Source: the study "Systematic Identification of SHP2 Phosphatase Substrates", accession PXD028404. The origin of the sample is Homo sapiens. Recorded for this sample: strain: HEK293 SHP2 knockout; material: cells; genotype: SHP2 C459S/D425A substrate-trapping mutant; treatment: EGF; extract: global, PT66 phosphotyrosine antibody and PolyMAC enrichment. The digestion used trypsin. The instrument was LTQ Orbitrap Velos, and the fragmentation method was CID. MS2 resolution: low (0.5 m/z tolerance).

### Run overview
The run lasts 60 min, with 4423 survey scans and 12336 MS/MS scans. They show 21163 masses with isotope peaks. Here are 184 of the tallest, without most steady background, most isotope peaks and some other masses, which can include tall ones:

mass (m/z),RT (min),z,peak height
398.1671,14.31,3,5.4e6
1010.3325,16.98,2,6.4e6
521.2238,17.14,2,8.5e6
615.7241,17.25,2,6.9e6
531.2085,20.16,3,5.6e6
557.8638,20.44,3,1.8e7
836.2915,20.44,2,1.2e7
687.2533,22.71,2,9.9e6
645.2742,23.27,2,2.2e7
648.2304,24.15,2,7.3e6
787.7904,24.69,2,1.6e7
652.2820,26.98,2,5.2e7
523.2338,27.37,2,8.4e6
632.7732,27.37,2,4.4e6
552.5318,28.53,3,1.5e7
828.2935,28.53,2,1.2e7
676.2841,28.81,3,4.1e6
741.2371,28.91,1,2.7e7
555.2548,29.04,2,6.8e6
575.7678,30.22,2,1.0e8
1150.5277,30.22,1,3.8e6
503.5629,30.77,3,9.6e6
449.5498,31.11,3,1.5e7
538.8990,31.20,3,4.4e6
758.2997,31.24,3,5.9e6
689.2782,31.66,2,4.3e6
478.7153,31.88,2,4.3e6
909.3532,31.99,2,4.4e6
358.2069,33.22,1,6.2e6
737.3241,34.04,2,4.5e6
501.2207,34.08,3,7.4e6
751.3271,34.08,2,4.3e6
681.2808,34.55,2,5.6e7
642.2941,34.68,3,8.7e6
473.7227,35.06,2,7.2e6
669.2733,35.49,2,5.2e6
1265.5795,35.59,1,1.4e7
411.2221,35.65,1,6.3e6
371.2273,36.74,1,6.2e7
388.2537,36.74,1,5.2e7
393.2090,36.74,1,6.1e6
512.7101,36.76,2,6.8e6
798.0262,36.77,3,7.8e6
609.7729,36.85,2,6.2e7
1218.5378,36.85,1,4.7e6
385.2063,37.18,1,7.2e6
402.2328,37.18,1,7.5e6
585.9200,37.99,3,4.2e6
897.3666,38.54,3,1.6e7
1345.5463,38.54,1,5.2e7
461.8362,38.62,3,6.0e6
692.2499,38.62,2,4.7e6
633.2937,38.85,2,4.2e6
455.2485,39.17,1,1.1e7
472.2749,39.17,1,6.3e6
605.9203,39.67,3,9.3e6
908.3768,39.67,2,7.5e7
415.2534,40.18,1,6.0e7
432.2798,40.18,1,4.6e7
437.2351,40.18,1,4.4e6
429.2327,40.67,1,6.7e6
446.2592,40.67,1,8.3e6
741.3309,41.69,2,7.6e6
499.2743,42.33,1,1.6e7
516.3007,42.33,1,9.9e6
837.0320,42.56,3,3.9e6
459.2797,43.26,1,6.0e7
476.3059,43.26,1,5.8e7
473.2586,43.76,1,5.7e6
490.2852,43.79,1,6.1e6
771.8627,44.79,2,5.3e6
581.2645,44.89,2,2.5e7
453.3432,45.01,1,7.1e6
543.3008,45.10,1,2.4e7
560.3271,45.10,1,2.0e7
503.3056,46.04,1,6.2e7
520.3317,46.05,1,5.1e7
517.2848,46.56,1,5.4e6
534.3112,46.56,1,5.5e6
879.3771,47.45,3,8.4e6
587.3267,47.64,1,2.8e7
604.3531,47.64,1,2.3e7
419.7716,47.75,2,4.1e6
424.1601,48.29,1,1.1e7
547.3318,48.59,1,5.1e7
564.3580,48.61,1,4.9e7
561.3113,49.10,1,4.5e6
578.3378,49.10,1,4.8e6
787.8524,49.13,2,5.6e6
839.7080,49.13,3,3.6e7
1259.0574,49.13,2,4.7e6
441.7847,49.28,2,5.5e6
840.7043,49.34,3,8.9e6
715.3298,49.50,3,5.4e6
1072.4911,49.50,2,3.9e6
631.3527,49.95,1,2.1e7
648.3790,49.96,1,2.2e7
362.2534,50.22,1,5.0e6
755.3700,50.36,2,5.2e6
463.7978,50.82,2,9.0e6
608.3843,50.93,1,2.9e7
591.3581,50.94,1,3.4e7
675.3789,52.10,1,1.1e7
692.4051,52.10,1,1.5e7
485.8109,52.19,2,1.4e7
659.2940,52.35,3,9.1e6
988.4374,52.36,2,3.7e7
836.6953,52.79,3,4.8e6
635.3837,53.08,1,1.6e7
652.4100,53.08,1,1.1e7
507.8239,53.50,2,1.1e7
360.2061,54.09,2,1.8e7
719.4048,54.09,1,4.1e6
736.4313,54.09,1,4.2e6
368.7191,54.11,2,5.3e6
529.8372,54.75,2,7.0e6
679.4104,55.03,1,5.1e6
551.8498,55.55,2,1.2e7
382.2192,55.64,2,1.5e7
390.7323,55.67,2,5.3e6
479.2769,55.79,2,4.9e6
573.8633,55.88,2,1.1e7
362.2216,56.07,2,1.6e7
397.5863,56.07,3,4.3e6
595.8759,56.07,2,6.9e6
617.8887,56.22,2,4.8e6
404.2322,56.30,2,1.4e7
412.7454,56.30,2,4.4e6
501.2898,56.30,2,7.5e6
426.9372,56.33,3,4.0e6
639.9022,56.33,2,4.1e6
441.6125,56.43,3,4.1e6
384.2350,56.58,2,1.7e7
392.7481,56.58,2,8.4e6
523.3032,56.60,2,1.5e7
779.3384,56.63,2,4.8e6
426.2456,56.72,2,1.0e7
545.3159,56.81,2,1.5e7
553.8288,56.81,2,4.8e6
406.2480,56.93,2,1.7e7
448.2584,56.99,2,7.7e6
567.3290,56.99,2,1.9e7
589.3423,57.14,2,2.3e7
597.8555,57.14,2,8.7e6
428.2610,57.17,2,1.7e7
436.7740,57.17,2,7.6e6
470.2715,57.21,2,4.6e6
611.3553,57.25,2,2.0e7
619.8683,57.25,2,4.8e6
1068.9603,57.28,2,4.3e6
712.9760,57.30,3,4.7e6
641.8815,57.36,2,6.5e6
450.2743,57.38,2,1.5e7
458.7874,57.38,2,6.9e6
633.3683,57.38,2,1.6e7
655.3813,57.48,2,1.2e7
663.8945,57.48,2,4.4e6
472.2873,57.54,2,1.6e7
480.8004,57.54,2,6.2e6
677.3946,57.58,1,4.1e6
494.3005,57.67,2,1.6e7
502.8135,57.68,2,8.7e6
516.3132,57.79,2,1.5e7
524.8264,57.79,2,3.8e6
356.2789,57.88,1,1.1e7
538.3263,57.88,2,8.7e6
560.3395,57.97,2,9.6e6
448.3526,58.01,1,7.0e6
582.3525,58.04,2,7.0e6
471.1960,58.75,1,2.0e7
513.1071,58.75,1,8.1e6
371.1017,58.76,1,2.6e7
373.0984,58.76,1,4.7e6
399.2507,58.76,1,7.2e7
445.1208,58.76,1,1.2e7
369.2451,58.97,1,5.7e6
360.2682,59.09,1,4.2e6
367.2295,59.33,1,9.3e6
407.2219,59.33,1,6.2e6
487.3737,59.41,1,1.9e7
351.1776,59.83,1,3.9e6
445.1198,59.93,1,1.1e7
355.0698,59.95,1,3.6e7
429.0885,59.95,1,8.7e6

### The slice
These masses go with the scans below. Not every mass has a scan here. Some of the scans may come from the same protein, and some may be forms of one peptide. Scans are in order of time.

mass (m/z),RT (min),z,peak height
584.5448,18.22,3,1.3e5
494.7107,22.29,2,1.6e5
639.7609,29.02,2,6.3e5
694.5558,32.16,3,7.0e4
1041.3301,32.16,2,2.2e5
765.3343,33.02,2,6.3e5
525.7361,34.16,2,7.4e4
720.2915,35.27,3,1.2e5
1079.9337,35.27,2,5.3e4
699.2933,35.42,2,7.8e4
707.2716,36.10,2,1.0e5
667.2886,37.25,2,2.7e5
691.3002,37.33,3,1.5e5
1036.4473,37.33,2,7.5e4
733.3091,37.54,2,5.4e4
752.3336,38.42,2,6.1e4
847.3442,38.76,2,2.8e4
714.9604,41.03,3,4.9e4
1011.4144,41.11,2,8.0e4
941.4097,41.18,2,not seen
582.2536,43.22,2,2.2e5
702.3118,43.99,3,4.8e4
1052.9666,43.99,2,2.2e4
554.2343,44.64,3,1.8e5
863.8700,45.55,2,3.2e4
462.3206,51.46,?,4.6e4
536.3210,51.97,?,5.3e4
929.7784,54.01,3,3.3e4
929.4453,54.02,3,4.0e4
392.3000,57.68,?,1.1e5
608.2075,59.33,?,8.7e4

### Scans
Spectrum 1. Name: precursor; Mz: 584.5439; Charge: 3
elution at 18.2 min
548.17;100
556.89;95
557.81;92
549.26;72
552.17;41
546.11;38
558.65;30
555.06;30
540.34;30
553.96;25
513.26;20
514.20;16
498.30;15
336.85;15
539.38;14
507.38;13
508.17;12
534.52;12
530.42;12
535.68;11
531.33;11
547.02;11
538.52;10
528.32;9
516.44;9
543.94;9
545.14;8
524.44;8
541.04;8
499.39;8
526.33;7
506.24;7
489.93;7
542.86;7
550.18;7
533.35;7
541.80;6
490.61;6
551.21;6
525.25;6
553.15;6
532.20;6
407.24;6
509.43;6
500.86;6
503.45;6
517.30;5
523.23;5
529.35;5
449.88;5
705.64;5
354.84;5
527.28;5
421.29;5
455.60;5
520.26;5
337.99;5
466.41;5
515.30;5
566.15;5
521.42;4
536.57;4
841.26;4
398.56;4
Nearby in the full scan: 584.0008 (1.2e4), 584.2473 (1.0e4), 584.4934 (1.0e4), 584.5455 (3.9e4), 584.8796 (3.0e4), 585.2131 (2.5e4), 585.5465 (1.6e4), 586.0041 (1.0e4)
Fragment assignments: y4 506.24 | y7 841.26 | y7^2 421.29 | y9^2 548.17 | b4 528.32 | b7-H3PO4^2 407.24 | b9-H2O^2 524.44 | precursor-H3PO4^3 552.17
Peptide call: KFDHESS[Phospho]PGT[Phospho]DEDK (medium); alternatively KFDHES[Phospho]SPGT[Phospho]DEDK (very low)
Same sequence; the site is what is uncertain.

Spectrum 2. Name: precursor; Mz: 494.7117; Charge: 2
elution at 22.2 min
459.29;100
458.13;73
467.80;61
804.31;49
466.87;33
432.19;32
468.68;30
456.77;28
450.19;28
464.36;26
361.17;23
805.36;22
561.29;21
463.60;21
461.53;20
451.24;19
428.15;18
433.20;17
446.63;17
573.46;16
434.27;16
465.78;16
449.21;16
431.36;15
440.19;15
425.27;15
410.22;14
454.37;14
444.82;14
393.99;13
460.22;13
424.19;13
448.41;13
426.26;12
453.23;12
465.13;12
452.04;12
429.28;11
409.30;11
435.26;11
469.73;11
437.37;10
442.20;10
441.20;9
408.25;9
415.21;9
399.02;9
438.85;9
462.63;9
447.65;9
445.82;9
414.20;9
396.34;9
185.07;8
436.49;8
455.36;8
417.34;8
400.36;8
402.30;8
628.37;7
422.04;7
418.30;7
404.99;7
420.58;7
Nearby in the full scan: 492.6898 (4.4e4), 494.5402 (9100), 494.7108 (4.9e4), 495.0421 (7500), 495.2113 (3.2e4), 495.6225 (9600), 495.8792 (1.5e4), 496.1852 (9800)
Fragment assignments: y3 361.17 | y4 432.19 | y5 561.29 | y6 804.31 | y7^2 459.29 | b2 185.07 | b3 428.15 | b5 628.37 | y4-H2O 414.20 | y4-NH3 415.21 | b3-H2O 410.22 | y6+i 805.36
Peptide call: ALY[Phospho]EAGER (high)

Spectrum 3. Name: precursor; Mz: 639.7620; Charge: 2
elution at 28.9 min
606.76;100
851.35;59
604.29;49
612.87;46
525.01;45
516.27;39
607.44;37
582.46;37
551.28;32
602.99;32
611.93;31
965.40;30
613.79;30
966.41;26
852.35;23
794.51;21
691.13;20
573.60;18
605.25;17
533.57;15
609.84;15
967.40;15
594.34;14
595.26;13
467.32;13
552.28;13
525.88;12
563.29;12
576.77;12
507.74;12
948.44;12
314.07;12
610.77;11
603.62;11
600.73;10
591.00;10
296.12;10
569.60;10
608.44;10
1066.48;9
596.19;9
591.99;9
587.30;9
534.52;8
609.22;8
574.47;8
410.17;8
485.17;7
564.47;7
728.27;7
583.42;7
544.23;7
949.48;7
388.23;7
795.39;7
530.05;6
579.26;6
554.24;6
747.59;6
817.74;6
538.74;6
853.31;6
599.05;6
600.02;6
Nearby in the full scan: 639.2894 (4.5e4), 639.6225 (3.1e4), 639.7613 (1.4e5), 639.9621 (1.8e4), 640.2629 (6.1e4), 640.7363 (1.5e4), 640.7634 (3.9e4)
Fragment assignments: y3 388.23 | y4 551.28 | y5 794.51 | y6 851.35 | y7 965.40 | y8 1066.48 | y9^2 582.46 | b3 314.07 | b5 485.17 | b6 728.27 | y7-NH3 948.44 | b3-H2O 296.12 | b4-H2O 410.17 | b5-H2O 467.32 | y4+i 552.28 | y5+i 795.39 | y6+i 852.35 | y7-NH3+i 949.48
Peptide call: DPTNGY[Phospho]YNVR (high)

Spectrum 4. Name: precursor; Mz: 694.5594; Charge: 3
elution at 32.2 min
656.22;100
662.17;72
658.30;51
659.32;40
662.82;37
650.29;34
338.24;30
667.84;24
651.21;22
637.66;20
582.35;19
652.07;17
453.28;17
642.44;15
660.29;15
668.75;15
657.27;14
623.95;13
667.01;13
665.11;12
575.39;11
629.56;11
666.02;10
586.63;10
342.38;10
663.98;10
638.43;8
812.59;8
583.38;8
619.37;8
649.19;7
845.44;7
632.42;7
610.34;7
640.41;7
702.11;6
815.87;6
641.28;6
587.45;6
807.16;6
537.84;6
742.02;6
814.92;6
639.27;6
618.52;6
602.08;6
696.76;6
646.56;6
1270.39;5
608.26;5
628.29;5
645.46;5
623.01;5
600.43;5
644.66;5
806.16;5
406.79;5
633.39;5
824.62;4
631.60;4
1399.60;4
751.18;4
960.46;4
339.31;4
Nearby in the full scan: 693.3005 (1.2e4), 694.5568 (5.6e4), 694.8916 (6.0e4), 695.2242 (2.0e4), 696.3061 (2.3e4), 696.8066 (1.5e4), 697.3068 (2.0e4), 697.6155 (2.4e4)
Fragment assignments: y2 338.24 | y3 453.28 | y4 582.35 | y5^2 342.38 | y6 812.59 | y6^2 406.79 | y9^2 619.37 | b7 845.44 | b8 960.46 | b10 1270.39 | b11 1399.60 | y10-H2O^2 667.84 | b5-H3PO4 575.39 | b6-H3PO4 632.42 | b10-H3PO4^2 586.63 | b5-NH3 or y11-H3PO4^2 656.22 | precursor-H3PO4^3 662.17 | y4+i 583.38
Peptide call: FNDS[Phospho]EGDDT[Phospho]EETEDYR (fairly high); alternatively FNDSEGDDT[Phospho]EET[Phospho]EDYR (very low)
Same sequence; the site is what is uncertain.

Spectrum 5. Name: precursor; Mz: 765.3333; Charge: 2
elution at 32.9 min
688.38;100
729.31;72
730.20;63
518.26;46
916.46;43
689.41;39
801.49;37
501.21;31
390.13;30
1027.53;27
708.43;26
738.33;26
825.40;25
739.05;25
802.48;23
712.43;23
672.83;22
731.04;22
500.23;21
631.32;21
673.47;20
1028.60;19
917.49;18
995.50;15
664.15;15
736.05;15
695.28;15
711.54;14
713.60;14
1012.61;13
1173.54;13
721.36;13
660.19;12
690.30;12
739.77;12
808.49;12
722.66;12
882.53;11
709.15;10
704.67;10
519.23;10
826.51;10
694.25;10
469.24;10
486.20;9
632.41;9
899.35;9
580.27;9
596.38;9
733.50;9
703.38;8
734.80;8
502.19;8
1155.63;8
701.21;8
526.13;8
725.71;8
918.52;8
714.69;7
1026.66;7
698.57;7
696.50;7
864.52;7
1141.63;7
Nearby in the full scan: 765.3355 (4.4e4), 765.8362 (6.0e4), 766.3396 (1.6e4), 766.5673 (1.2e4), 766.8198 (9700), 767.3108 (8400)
Fragment assignments: y2 390.13 | y3 518.26 | y4 631.32 | y5 688.38 | y6 801.49 | y7 916.46 | y9 1173.54 | y11^2 672.83 | y12^2 708.43 | b5 486.20 | b7 729.31 | b9 899.35 | b10 1012.61 | y3-H2O 500.23 | y3-NH3 501.21 | y8-NH3 1027.53 | y9-H2O 1155.63 | b5-NH3 469.24 | b6-H2O 596.38 | b8-NH3 825.40 | b10-NH3 995.50 | y3-NH3+i 502.19 | y3+i 519.23 | y4+i 632.41 | y5+i 689.41 | y6+i 802.48 | b8-NH3+i 826.51 | y7+i 917.49 | y8-NH3+i 1028.60
Peptide call: NAGNEQDLGIQY[Phospho]K (high)

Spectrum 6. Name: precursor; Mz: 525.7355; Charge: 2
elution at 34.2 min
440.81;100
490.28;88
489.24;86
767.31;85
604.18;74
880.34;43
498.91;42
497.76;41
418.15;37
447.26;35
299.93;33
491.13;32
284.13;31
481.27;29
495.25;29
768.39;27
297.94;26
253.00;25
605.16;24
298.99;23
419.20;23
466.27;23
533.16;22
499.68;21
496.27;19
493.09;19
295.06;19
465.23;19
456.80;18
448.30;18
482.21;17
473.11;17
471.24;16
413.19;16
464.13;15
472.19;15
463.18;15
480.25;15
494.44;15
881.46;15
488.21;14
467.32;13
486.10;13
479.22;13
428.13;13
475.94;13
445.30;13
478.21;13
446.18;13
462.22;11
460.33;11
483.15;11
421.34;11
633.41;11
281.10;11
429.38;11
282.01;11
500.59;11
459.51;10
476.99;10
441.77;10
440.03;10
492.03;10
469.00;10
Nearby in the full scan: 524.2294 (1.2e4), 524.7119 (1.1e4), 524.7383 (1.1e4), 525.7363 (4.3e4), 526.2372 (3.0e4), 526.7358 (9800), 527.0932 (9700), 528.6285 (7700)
Fragment assignments: y2 418.15 | y3 533.16 | y4 604.18 | y5 767.31 | y6 880.34 | y6^2 440.81 | y7^2 490.28 | b3 284.13 | b4 447.26 | y4+i 605.16 | y5+i 768.39 | y6+i 881.46
Peptide call: AVLYADY[Phospho]R (high)

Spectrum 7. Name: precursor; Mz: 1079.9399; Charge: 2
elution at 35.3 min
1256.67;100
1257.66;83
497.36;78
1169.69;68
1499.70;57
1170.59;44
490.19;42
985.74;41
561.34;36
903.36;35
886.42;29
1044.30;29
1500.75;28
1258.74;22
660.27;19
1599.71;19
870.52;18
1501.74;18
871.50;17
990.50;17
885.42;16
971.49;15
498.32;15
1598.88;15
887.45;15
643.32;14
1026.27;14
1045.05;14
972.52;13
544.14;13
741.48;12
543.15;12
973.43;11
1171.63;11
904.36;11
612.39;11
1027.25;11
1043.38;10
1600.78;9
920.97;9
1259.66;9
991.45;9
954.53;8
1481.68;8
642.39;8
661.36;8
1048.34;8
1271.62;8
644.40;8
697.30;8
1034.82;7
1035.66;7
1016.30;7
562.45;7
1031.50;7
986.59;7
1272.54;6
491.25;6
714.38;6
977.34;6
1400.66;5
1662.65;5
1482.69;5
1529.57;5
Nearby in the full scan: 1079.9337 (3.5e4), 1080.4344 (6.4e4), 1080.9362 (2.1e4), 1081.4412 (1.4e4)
Fragment assignments: y5 497.36 | y6 612.39 | y7 741.48 | y8 870.52 | y9 971.49 | y11 1169.69 | y12 1256.67 | y13 1499.70 | y14 1598.88 | y17^2 920.97 | y18^2 985.74 | b4 490.19 | b5 561.34 | b6 660.27 | b7 903.36 | b8 990.50 | b14 1662.65 | y9-NH3 954.53 | y13-H2O 1481.68 | b6-H2O 642.39 | b6-NH3 643.32 | b7-H2O 885.42 | b7-NH3 886.42 | b11-H2O 1271.62 | b12-H2O 1400.66 | b13-H2O 1529.57 | b4+i 491.25 | y5+i 498.32 | b5+i 562.45 | b6+i 661.36 | b7-NH3+i 887.45 | b7+i 904.36 | b8+i 991.45 | y11+i 1170.59 | y12+i 1257.66 | y13+i 1500.75
Peptide call: [Acetyl]-M[Oxidation]ENGAVY[Phospho]SPTTEEDPGPAR (high)

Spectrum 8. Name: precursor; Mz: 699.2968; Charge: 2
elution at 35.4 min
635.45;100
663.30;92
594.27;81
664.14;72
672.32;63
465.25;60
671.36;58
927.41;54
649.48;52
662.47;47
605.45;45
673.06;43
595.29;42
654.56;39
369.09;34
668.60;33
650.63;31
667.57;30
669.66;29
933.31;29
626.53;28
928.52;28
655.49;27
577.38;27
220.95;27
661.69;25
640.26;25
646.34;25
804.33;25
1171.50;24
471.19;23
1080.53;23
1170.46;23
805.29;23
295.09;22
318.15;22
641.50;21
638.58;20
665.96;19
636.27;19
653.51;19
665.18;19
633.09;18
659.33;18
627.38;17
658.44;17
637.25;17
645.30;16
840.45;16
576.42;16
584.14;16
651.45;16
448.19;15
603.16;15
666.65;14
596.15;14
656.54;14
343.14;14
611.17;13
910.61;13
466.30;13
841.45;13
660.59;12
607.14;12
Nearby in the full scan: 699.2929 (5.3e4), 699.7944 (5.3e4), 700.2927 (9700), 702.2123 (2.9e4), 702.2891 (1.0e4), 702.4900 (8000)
Fragment assignments: y3 318.15 | y4 465.25 | y5 594.27 | y7 840.45 | y8 927.41 | y9 1170.46 | y10^2 635.45 | b4 471.19 | b7 804.33 | b8 933.31 | b9 1080.53 | y4-NH3 448.19 | y4+i 466.30 | y5+i 595.29 | y8+i 928.52
Peptide call: GAVY[Phospho]SM[Oxidation]VEFNGK (high)

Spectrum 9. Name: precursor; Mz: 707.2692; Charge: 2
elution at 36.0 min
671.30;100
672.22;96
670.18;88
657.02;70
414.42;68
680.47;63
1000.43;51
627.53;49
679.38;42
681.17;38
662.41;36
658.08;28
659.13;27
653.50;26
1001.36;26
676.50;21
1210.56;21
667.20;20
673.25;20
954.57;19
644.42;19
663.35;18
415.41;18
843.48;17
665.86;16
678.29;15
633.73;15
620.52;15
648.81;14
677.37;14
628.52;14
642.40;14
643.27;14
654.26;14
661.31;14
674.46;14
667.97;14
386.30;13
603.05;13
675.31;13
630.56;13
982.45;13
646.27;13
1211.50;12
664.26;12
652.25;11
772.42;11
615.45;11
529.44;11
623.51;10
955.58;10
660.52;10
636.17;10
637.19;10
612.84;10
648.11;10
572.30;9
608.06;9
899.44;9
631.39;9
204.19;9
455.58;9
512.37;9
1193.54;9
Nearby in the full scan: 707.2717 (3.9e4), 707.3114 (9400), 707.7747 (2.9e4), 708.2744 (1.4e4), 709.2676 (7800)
Fragment assignments: y2 204.19 | y4 414.42 | y5 529.44 | y6 772.42 | y7 843.48 | y10^2 657.02 | b5 642.40 | b7 1000.43 | b9 1210.56 | y5-NH3 512.37 | b7-H2O 982.45 | y4+i 415.41 | b7+i 1001.36 | b9+i 1211.50
Peptide call: TPY[Phospho]EAY[Phospho]DPIGK (fairly high); alternatively T[Phospho]PYEAY[Phospho]DPIGK (very low)
Same sequence; the site is what is uncertain.

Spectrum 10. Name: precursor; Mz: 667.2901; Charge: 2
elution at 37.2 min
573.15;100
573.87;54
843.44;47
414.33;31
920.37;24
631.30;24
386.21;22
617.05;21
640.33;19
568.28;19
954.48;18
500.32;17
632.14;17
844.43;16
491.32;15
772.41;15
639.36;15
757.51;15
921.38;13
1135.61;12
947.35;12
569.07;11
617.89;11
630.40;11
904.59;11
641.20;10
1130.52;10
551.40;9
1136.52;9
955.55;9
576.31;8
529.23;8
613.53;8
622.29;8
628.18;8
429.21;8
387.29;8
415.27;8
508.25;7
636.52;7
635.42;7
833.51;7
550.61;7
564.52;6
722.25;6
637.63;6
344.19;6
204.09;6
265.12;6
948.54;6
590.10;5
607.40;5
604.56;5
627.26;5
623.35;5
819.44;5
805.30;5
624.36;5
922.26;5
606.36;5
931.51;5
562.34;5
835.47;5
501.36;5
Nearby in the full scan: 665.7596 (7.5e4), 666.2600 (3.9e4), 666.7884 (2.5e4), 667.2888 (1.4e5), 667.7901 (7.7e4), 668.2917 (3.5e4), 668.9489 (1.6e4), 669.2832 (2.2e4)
Against scan 9, the neutral mass is about 79.96 Da lighter. Recurring here: that scan's y2, y4, y6 and y7. Moved by the same mass, divided by the ion's charge: scan 9's b5 to 562.34, b7 to 920.37, b9 to 1130.52, y10^2 to 617.05.
Fragment assignments: y2 204.09 | y4 414.33 | y6 772.41 | y7 843.44 | y9 1135.61 | y9^2 568.28 | y10^2 617.05 | b4 491.32 | b5 562.34 | b6 805.30 | b7 920.37 | b9 1130.52 | y8-H2O 954.48 | b3-H2O 344.19 | y4+i 415.27 | y7+i 844.43 | b7+i 921.38 | y8-H2O+i 955.55 | y9+i 1136.52
Peptide call: TPYEAY[Phospho]DPIGK (high)

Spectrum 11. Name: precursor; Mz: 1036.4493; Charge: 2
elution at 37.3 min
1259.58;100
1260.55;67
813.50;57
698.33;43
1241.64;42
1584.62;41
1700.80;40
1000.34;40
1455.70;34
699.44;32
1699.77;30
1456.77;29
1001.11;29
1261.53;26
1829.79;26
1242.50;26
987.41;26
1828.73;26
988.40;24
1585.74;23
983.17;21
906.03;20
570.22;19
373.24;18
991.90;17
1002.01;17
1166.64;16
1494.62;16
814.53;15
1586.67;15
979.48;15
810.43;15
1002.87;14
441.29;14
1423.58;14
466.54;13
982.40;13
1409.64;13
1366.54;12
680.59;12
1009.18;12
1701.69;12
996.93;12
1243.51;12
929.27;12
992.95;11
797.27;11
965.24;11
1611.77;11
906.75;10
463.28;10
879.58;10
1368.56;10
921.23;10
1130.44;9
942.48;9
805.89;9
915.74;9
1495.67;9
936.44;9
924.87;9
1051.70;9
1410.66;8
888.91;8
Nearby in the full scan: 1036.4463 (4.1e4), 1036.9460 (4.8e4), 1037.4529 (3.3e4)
Fragment assignments: y3 373.24 | y7 813.50 | y8 942.48 | y10 1166.64 | y11 1409.64 | y15^2 936.44 | b4 463.28 | b9 1130.44 | b10 1259.58 | b12 1455.70 | b13 1584.62 | b14 1699.77 | b15 1828.73 | y7+i 814.53 | b10+i 1260.55 | y11+i 1410.66 | b12+i 1456.77 | b13+i 1585.74 | b14+i 1700.80 | b15+i 1829.79
Peptide call: SLYVAEY[Phospho]HSEPVEDEKP (high)

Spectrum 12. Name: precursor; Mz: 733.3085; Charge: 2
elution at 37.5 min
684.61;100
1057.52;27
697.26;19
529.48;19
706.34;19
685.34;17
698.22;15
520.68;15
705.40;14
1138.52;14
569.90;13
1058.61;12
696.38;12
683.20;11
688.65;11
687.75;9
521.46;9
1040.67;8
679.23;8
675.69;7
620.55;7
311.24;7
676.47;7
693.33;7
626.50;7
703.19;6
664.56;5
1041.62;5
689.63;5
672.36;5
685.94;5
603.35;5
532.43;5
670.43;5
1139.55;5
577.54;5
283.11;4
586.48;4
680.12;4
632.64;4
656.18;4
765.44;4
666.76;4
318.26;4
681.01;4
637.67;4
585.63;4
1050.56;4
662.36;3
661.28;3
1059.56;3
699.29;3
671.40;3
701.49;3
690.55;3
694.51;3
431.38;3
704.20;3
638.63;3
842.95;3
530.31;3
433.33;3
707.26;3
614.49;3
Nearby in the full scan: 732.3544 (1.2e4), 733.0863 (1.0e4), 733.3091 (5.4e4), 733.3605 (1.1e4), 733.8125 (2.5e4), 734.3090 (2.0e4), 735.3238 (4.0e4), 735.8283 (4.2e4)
Fragment assignments: no assignments
Peptide call: none found

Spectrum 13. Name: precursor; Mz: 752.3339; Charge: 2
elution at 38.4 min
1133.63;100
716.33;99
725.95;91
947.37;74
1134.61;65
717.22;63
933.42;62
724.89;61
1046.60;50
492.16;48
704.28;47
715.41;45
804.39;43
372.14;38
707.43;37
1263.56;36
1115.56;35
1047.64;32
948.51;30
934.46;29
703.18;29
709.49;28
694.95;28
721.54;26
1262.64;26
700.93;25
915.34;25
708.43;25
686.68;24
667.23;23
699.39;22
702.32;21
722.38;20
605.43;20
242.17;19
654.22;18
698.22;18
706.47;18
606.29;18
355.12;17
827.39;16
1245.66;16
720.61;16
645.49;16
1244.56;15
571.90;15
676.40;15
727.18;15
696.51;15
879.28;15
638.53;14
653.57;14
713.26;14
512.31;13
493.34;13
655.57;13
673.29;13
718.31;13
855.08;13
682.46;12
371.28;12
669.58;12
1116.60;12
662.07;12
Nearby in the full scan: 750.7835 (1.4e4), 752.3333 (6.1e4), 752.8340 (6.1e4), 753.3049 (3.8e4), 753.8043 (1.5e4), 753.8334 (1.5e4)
Fragment assignments: y6 804.39 | y7 933.42 | y8 1046.60 | y9 1133.63 | y10 1262.64 | b2 242.17 | b3 371.28 | y10-H2O 1244.56 | b6-H2O 682.46 | y7+i 934.46 | y8+i 1047.64 | y9+i 1134.61
Peptide call: LQESIEY[Phospho]EDLGK (fairly high)

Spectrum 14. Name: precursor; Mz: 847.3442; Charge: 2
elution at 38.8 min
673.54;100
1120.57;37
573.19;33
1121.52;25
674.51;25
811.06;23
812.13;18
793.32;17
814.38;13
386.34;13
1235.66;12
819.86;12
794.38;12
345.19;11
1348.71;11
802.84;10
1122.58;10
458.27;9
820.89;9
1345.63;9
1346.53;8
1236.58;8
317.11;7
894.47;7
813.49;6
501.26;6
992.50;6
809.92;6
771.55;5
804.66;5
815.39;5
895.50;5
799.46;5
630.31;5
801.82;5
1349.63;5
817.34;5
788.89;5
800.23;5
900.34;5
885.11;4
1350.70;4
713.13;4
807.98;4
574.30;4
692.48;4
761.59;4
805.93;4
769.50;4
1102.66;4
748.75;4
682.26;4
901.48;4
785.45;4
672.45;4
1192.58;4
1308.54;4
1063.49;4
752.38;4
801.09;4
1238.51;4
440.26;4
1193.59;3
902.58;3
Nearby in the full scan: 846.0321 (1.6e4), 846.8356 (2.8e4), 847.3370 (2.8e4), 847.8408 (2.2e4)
Fragment assignments: no assignments
Peptide call: unassigned

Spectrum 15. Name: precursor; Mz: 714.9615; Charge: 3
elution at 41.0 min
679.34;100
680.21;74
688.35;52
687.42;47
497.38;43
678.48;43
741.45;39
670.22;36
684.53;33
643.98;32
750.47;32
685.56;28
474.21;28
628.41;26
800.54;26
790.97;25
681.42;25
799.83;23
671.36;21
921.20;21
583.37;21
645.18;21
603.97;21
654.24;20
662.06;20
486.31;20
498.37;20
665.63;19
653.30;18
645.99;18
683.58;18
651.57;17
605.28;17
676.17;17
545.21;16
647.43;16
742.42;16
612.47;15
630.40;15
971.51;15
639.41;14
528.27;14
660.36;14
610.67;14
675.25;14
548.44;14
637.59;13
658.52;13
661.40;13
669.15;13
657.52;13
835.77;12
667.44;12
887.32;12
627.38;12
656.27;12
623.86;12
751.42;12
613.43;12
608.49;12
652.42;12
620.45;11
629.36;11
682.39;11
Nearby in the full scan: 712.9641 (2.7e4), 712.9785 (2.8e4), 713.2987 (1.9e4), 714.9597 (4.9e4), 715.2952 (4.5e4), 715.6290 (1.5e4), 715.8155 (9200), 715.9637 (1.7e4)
Relative to scan 7, the neutral mass is about 16.00 Da lighter. Shared peaks include scan 7's y5, y6, y7, y9 and y17^2. Moved by the same mass: scan 7's b4 to 474.21, b5 to 545.21, b7 to 887.32.
Fragment assignments: y5 497.38 | y6 612.47 | y7 741.45 | y9 971.51 | y9^2 486.31 | y13^2 750.47 | y17^2 921.20 | b4 474.21 | b5 545.21 | b7 887.32 | b11^2 637.59 | y5+i 498.37 | y7+i 742.42
Peptide call: [Acetyl]-MENGAVY[Phospho]SPTTEEDPGPAR (medium); alternatively [Acetyl]-MENGAVYS[Phospho]PTTEEDPGPAR (very low)
Same sequence; the site is what is uncertain.

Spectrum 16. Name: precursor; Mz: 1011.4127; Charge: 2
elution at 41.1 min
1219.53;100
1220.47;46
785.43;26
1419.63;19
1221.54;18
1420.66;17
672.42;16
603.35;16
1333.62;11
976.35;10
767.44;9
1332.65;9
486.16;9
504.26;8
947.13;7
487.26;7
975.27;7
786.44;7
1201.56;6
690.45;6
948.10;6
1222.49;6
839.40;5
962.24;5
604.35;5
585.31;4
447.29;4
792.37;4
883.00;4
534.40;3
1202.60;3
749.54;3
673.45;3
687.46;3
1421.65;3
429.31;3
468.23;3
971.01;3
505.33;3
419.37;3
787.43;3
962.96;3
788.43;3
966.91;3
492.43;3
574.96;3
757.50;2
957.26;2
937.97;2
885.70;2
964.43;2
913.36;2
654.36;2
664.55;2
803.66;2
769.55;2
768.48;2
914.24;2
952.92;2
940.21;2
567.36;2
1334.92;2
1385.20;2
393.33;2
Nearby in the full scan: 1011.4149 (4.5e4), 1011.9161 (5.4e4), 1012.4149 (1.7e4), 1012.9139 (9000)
Fragment assignments: y4 419.37 | y5 534.40 | y7 792.37 | y10 1219.53 | y11 1332.65 | y12 1419.63 | b4 447.29 | b5 504.26 | b6 603.35 | b7 690.45 | y10-H2O 1201.56 | b4-H2O 429.31 | b5-H2O 486.16 | b6-H2O 585.31 | b7-H2O 672.42 | b8-H2O 785.43 | b5+i 505.33 | b6+i 604.35 | b7-H2O+i 673.45 | y10+i 1220.47 | y12+i 1420.66
Peptide call: [Acetyl]-STDTGVSLPSY[Phospho]EEDQGSK (fairly high)

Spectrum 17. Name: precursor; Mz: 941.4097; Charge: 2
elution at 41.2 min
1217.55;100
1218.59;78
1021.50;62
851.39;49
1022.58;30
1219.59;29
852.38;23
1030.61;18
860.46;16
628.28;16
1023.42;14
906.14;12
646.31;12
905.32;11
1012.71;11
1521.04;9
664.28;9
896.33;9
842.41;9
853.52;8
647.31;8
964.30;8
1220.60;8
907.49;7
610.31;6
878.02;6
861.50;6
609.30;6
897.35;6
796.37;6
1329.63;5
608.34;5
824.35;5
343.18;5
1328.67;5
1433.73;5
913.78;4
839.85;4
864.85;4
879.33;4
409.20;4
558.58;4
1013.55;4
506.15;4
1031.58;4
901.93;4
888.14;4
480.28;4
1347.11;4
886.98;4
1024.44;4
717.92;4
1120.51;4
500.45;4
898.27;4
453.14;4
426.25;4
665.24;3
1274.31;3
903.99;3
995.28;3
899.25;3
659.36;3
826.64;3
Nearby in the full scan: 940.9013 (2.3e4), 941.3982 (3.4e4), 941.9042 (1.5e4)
Fragment assignments: no assignments
Peptide call: no confident match

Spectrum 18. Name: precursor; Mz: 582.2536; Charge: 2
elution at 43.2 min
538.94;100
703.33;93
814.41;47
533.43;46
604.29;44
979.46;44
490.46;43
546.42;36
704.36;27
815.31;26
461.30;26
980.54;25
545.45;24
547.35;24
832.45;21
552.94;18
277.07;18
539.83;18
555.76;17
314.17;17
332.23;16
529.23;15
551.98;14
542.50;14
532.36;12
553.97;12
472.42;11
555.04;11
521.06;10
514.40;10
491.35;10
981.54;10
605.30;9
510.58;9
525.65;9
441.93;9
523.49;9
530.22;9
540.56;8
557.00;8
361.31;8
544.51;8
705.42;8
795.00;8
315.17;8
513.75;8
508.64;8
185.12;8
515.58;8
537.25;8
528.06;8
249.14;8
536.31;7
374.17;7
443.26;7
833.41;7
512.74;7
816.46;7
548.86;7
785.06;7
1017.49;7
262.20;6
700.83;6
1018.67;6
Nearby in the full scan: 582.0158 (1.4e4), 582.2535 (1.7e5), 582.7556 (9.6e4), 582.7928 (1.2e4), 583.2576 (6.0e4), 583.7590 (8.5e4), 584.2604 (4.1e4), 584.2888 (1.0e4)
Fragment assignments: y2 262.20 | y3 361.31 | y4 604.29 | y5 703.33 | y6 832.45 | y7 979.46 | y7^2 490.46 | y8^2 538.94 | b2 185.12 | b3 332.23 | b4 461.30 | b8 1017.49 | b3-H2O 314.17 | b4-H2O 443.26 | a5 532.36 | y4+i 605.30 | y5+i 704.36 | y6+i 833.41 | y7+i 980.54
Peptide call: SPFEVY[Phospho]VDK (high)

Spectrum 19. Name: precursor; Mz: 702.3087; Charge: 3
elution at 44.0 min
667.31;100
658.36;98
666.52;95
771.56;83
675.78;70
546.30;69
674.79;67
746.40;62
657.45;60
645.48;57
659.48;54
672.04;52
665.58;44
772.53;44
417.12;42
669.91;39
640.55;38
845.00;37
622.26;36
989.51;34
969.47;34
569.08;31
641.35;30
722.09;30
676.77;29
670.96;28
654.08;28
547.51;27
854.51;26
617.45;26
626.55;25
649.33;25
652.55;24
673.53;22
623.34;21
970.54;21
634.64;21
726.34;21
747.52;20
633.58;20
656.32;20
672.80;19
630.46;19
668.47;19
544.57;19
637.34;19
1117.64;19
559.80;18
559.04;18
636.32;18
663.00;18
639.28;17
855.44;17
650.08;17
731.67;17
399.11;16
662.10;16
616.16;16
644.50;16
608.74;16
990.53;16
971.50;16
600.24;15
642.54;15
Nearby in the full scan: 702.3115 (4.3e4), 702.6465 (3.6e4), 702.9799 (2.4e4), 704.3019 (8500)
Fragment assignments: y3 417.12 | y4 546.30 | y5 645.48 | y6 746.40 | y7 989.51 | y8^2 569.08 | y9^2 626.55 | b7 726.34 | b8 854.51 | b9 969.47 | b10^2 559.04 | b14^2 845.00 | b13-H2O^2 771.56 | y6+i 747.52 | b8+i 855.44 | b9+i 970.54 | y7+i 990.53
Peptide call: APQATQEQDFY[Phospho]TVELER (high)

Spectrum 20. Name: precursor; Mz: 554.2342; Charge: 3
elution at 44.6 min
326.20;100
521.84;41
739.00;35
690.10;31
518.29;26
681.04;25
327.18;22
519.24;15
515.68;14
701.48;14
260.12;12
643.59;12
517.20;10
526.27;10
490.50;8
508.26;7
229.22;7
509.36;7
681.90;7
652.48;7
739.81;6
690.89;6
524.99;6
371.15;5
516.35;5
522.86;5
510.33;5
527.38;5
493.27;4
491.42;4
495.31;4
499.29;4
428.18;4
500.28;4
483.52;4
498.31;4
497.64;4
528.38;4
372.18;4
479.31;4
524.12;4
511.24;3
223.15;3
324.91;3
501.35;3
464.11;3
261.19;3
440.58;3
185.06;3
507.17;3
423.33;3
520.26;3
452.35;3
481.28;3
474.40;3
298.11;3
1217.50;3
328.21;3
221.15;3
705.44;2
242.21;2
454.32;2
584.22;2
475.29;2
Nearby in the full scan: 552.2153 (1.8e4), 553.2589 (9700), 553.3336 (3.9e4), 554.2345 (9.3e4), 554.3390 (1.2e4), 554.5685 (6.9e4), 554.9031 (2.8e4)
Fragment assignments: y2 260.12 | y4 474.40 | y8^2 490.50 | y11^2 739.00 | b2 185.06 | b3 428.18 | b7^2 479.31 | b10^2 643.59 | b11^2 701.48 | y2-H2O 242.21 | y11-H3PO4^2 690.10 | b5-H3PO4 584.22 | b11-H3PO4^2 652.48 | precursor-H3PO4^3 521.84
Peptide call: AIY[Phospho]SS[Phospho]FKDDVDLK (medium); alternatively AIY[Phospho]S[Phospho]SFKDDVDLK (very low)
Same sequence; the site is what is uncertain.

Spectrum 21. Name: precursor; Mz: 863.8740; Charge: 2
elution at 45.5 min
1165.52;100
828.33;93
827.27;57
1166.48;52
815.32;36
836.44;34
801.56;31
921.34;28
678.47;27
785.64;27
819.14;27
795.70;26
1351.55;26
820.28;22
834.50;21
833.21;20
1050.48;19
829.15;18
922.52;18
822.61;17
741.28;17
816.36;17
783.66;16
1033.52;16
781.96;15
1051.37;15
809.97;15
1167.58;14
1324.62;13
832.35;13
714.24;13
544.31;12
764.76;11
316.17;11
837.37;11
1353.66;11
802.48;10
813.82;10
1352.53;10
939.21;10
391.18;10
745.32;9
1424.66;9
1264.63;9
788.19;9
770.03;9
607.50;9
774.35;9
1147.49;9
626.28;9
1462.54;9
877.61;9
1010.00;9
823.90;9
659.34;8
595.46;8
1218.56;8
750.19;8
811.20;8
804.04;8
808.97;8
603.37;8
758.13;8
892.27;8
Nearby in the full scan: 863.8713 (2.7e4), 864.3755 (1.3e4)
Fragment assignments: y5 678.47 | y6 921.34 | y7 1050.48 | y8 1165.52 | y9 1264.63 | y10 1351.55 | b10 1324.62 | y8-H2O 1147.49 | b5-H2O 544.31 | b6-H2O 659.34 | y6+i 922.52 | y7+i 1051.37 | y8+i 1166.48 | y10+i 1352.53
Peptide call: FVESVDEY[Phospho]QFVER (high)

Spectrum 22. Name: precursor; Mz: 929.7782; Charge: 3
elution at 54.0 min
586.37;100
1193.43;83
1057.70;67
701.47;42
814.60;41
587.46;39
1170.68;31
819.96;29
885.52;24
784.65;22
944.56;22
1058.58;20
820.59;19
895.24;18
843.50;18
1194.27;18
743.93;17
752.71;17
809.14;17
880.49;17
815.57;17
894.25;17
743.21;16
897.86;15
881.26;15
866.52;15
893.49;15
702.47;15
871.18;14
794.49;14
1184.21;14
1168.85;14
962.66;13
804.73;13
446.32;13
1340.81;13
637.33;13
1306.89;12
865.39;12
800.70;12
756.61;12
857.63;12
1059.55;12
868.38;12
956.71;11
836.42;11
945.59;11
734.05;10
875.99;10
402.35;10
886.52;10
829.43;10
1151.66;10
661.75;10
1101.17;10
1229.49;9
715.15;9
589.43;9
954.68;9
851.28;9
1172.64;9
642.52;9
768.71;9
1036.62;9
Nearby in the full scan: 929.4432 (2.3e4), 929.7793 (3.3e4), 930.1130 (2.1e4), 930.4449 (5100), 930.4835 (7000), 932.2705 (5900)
Fragment assignments: y6 701.47 | y7 814.60 | y9 1170.68 | y10^2 642.52 | y11 1340.81 | b11 962.66 | b18^2 752.71 | b19^2 809.14 | b27^2 1306.89 | b10-H2O 843.50 | b11-H2O 944.56 | y3 or b5 402.35 | b7 or y5 586.37 | y20^2 or y8 1057.70 | y21^2 or b23^2 1101.17 | b25-H2O^2 or y23-H2O^2 1184.21 | y23^2 or b25^2 1193.43 | y6+i 702.47 | y7+i 815.57 | b11-H2O+i 945.59
Peptide call: AASTAPSSTSTPAASSAGLIY[Phospho]IDPSNLR via the M+1 peak (fairly high)

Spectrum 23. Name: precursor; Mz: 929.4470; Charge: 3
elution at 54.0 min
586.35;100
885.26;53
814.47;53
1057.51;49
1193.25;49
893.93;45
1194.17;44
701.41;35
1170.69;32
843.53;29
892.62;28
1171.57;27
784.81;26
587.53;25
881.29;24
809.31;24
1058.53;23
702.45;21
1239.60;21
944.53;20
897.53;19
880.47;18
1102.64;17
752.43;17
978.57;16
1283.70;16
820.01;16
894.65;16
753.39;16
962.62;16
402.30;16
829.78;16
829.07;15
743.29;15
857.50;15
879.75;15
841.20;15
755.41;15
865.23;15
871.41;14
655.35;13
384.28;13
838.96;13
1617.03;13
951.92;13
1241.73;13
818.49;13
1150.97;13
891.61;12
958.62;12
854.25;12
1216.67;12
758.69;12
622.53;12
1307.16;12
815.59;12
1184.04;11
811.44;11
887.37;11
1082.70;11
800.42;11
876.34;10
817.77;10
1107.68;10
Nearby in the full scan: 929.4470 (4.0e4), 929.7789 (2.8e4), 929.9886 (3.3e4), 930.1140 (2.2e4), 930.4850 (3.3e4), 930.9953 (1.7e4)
Fragment assignments: y3 402.30 | y6 701.41 | y7 814.47 | y8 1057.51 | y9 1170.69 | y10 1283.70 | y15^2 829.07 | b11 962.62 | b18^2 752.43 | b8-H2O 655.35 | b11-H2O 944.53 | y3-H2O or b5-H2O 384.28 | y5 or b7 586.35 | b25-H2O^2 or y23-H2O^2 1184.04 | y23^2 or b25^2 1193.25 | y7+i 815.59 | y8+i 1058.53 | y9+i 1171.57
Peptide call: AASTAPSSTSTPAASSAGLIY[Phospho]IDPSNLR (fairly high)

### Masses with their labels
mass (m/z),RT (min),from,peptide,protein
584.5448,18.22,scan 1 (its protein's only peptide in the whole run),KFDHESS[Phospho]PGT[Phospho]DEDK (site uncertain),PPIG (rests on one peptide)
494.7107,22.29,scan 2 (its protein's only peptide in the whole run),ALY[Phospho]EAGER,ANXA1 (rests on one peptide)
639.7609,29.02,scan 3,DPTNGY[Phospho]YNVR,KIRREL1
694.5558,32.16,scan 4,FNDS[Phospho]EGDDT[Phospho]EETEDYR (site uncertain),BCLAF1
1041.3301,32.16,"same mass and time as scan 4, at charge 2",FNDS[Phospho]EGDDT[Phospho]EETEDYR (site uncertain),BCLAF1
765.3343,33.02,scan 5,NAGNEQDLGIQY[Phospho]K,CTNNA1
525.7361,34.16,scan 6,AVLYADY[Phospho]R,KIRREL1
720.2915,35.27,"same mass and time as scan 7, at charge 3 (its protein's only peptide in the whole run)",[Acetyl]-M[Oxidation]ENGAVY[Phospho]SPTTEEDPGPAR,CMTM6 (rests on one peptide)
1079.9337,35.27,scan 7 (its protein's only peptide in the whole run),[Acetyl]-M[Oxidation]ENGAVY[Phospho]SPTTEEDPGPAR,CMTM6 (rests on one peptide)
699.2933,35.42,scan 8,GAVY[Phospho]SM[Oxidation]VEFNGK,DDB1
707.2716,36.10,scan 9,TPY[Phospho]EAY[Phospho]DPIGK (site uncertain),KIRREL1
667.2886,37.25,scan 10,TPYEAY[Phospho]DPIGK,KIRREL1
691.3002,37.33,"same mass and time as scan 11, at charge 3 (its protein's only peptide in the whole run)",SLYVAEY[Phospho]HSEPVEDEKP,DDX6 (rests on one peptide)
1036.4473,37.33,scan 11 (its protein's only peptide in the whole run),SLYVAEY[Phospho]HSEPVEDEKP,DDX6 (rests on one peptide)
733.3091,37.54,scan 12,unknown,-
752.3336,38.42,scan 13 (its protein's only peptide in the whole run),LQESIEY[Phospho]EDLGK,GTF2H1 (rests on one peptide)
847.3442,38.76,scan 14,unknown,-
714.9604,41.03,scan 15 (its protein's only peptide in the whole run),[Acetyl]-MENGAVY[Phospho]SPTTEEDPGPAR (site uncertain),CMTM6 (rests on one peptide)
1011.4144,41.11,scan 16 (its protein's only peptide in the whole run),[Acetyl]-STDTGVSLPSY[Phospho]EEDQGSK,HIGD1A (rests on one peptide)
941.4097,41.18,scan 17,unknown,-
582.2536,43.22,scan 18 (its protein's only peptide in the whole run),SPFEVY[Phospho]VDK,FLNA (rests on one peptide)
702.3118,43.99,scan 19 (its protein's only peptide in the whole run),APQATQEQDFY[Phospho]TVELER,MAGI1 (rests on one peptide)
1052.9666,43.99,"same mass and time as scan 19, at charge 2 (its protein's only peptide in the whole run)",APQATQEQDFY[Phospho]TVELER,MAGI1 (rests on one peptide)
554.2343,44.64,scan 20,AIY[Phospho]SS[Phospho]FKDDVDLK (site uncertain),KIRREL1
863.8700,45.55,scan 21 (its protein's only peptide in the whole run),FVESVDEY[Phospho]QFVER,MRPL49 (rests on one peptide)
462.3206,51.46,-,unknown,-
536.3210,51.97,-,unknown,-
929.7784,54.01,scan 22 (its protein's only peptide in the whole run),AASTAPSSTSTPAASSAGLIY[Phospho]IDPSNLR via the M+1 peak,UBR5 (rests on one peptide)
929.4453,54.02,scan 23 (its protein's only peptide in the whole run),AASTAPSSTSTPAASSAGLIY[Phospho]IDPSNLR,UBR5 (rests on one peptide)
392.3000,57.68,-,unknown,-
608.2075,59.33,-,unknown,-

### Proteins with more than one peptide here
- Scans 3, 6, 9, 10 and 20: 4 peptides of Kin of IRRE-like protein 1 (KIRREL1, Q96J84). These scans cover residues 570-582, 600-609, 619-626 and 719-729 of its 757 residues.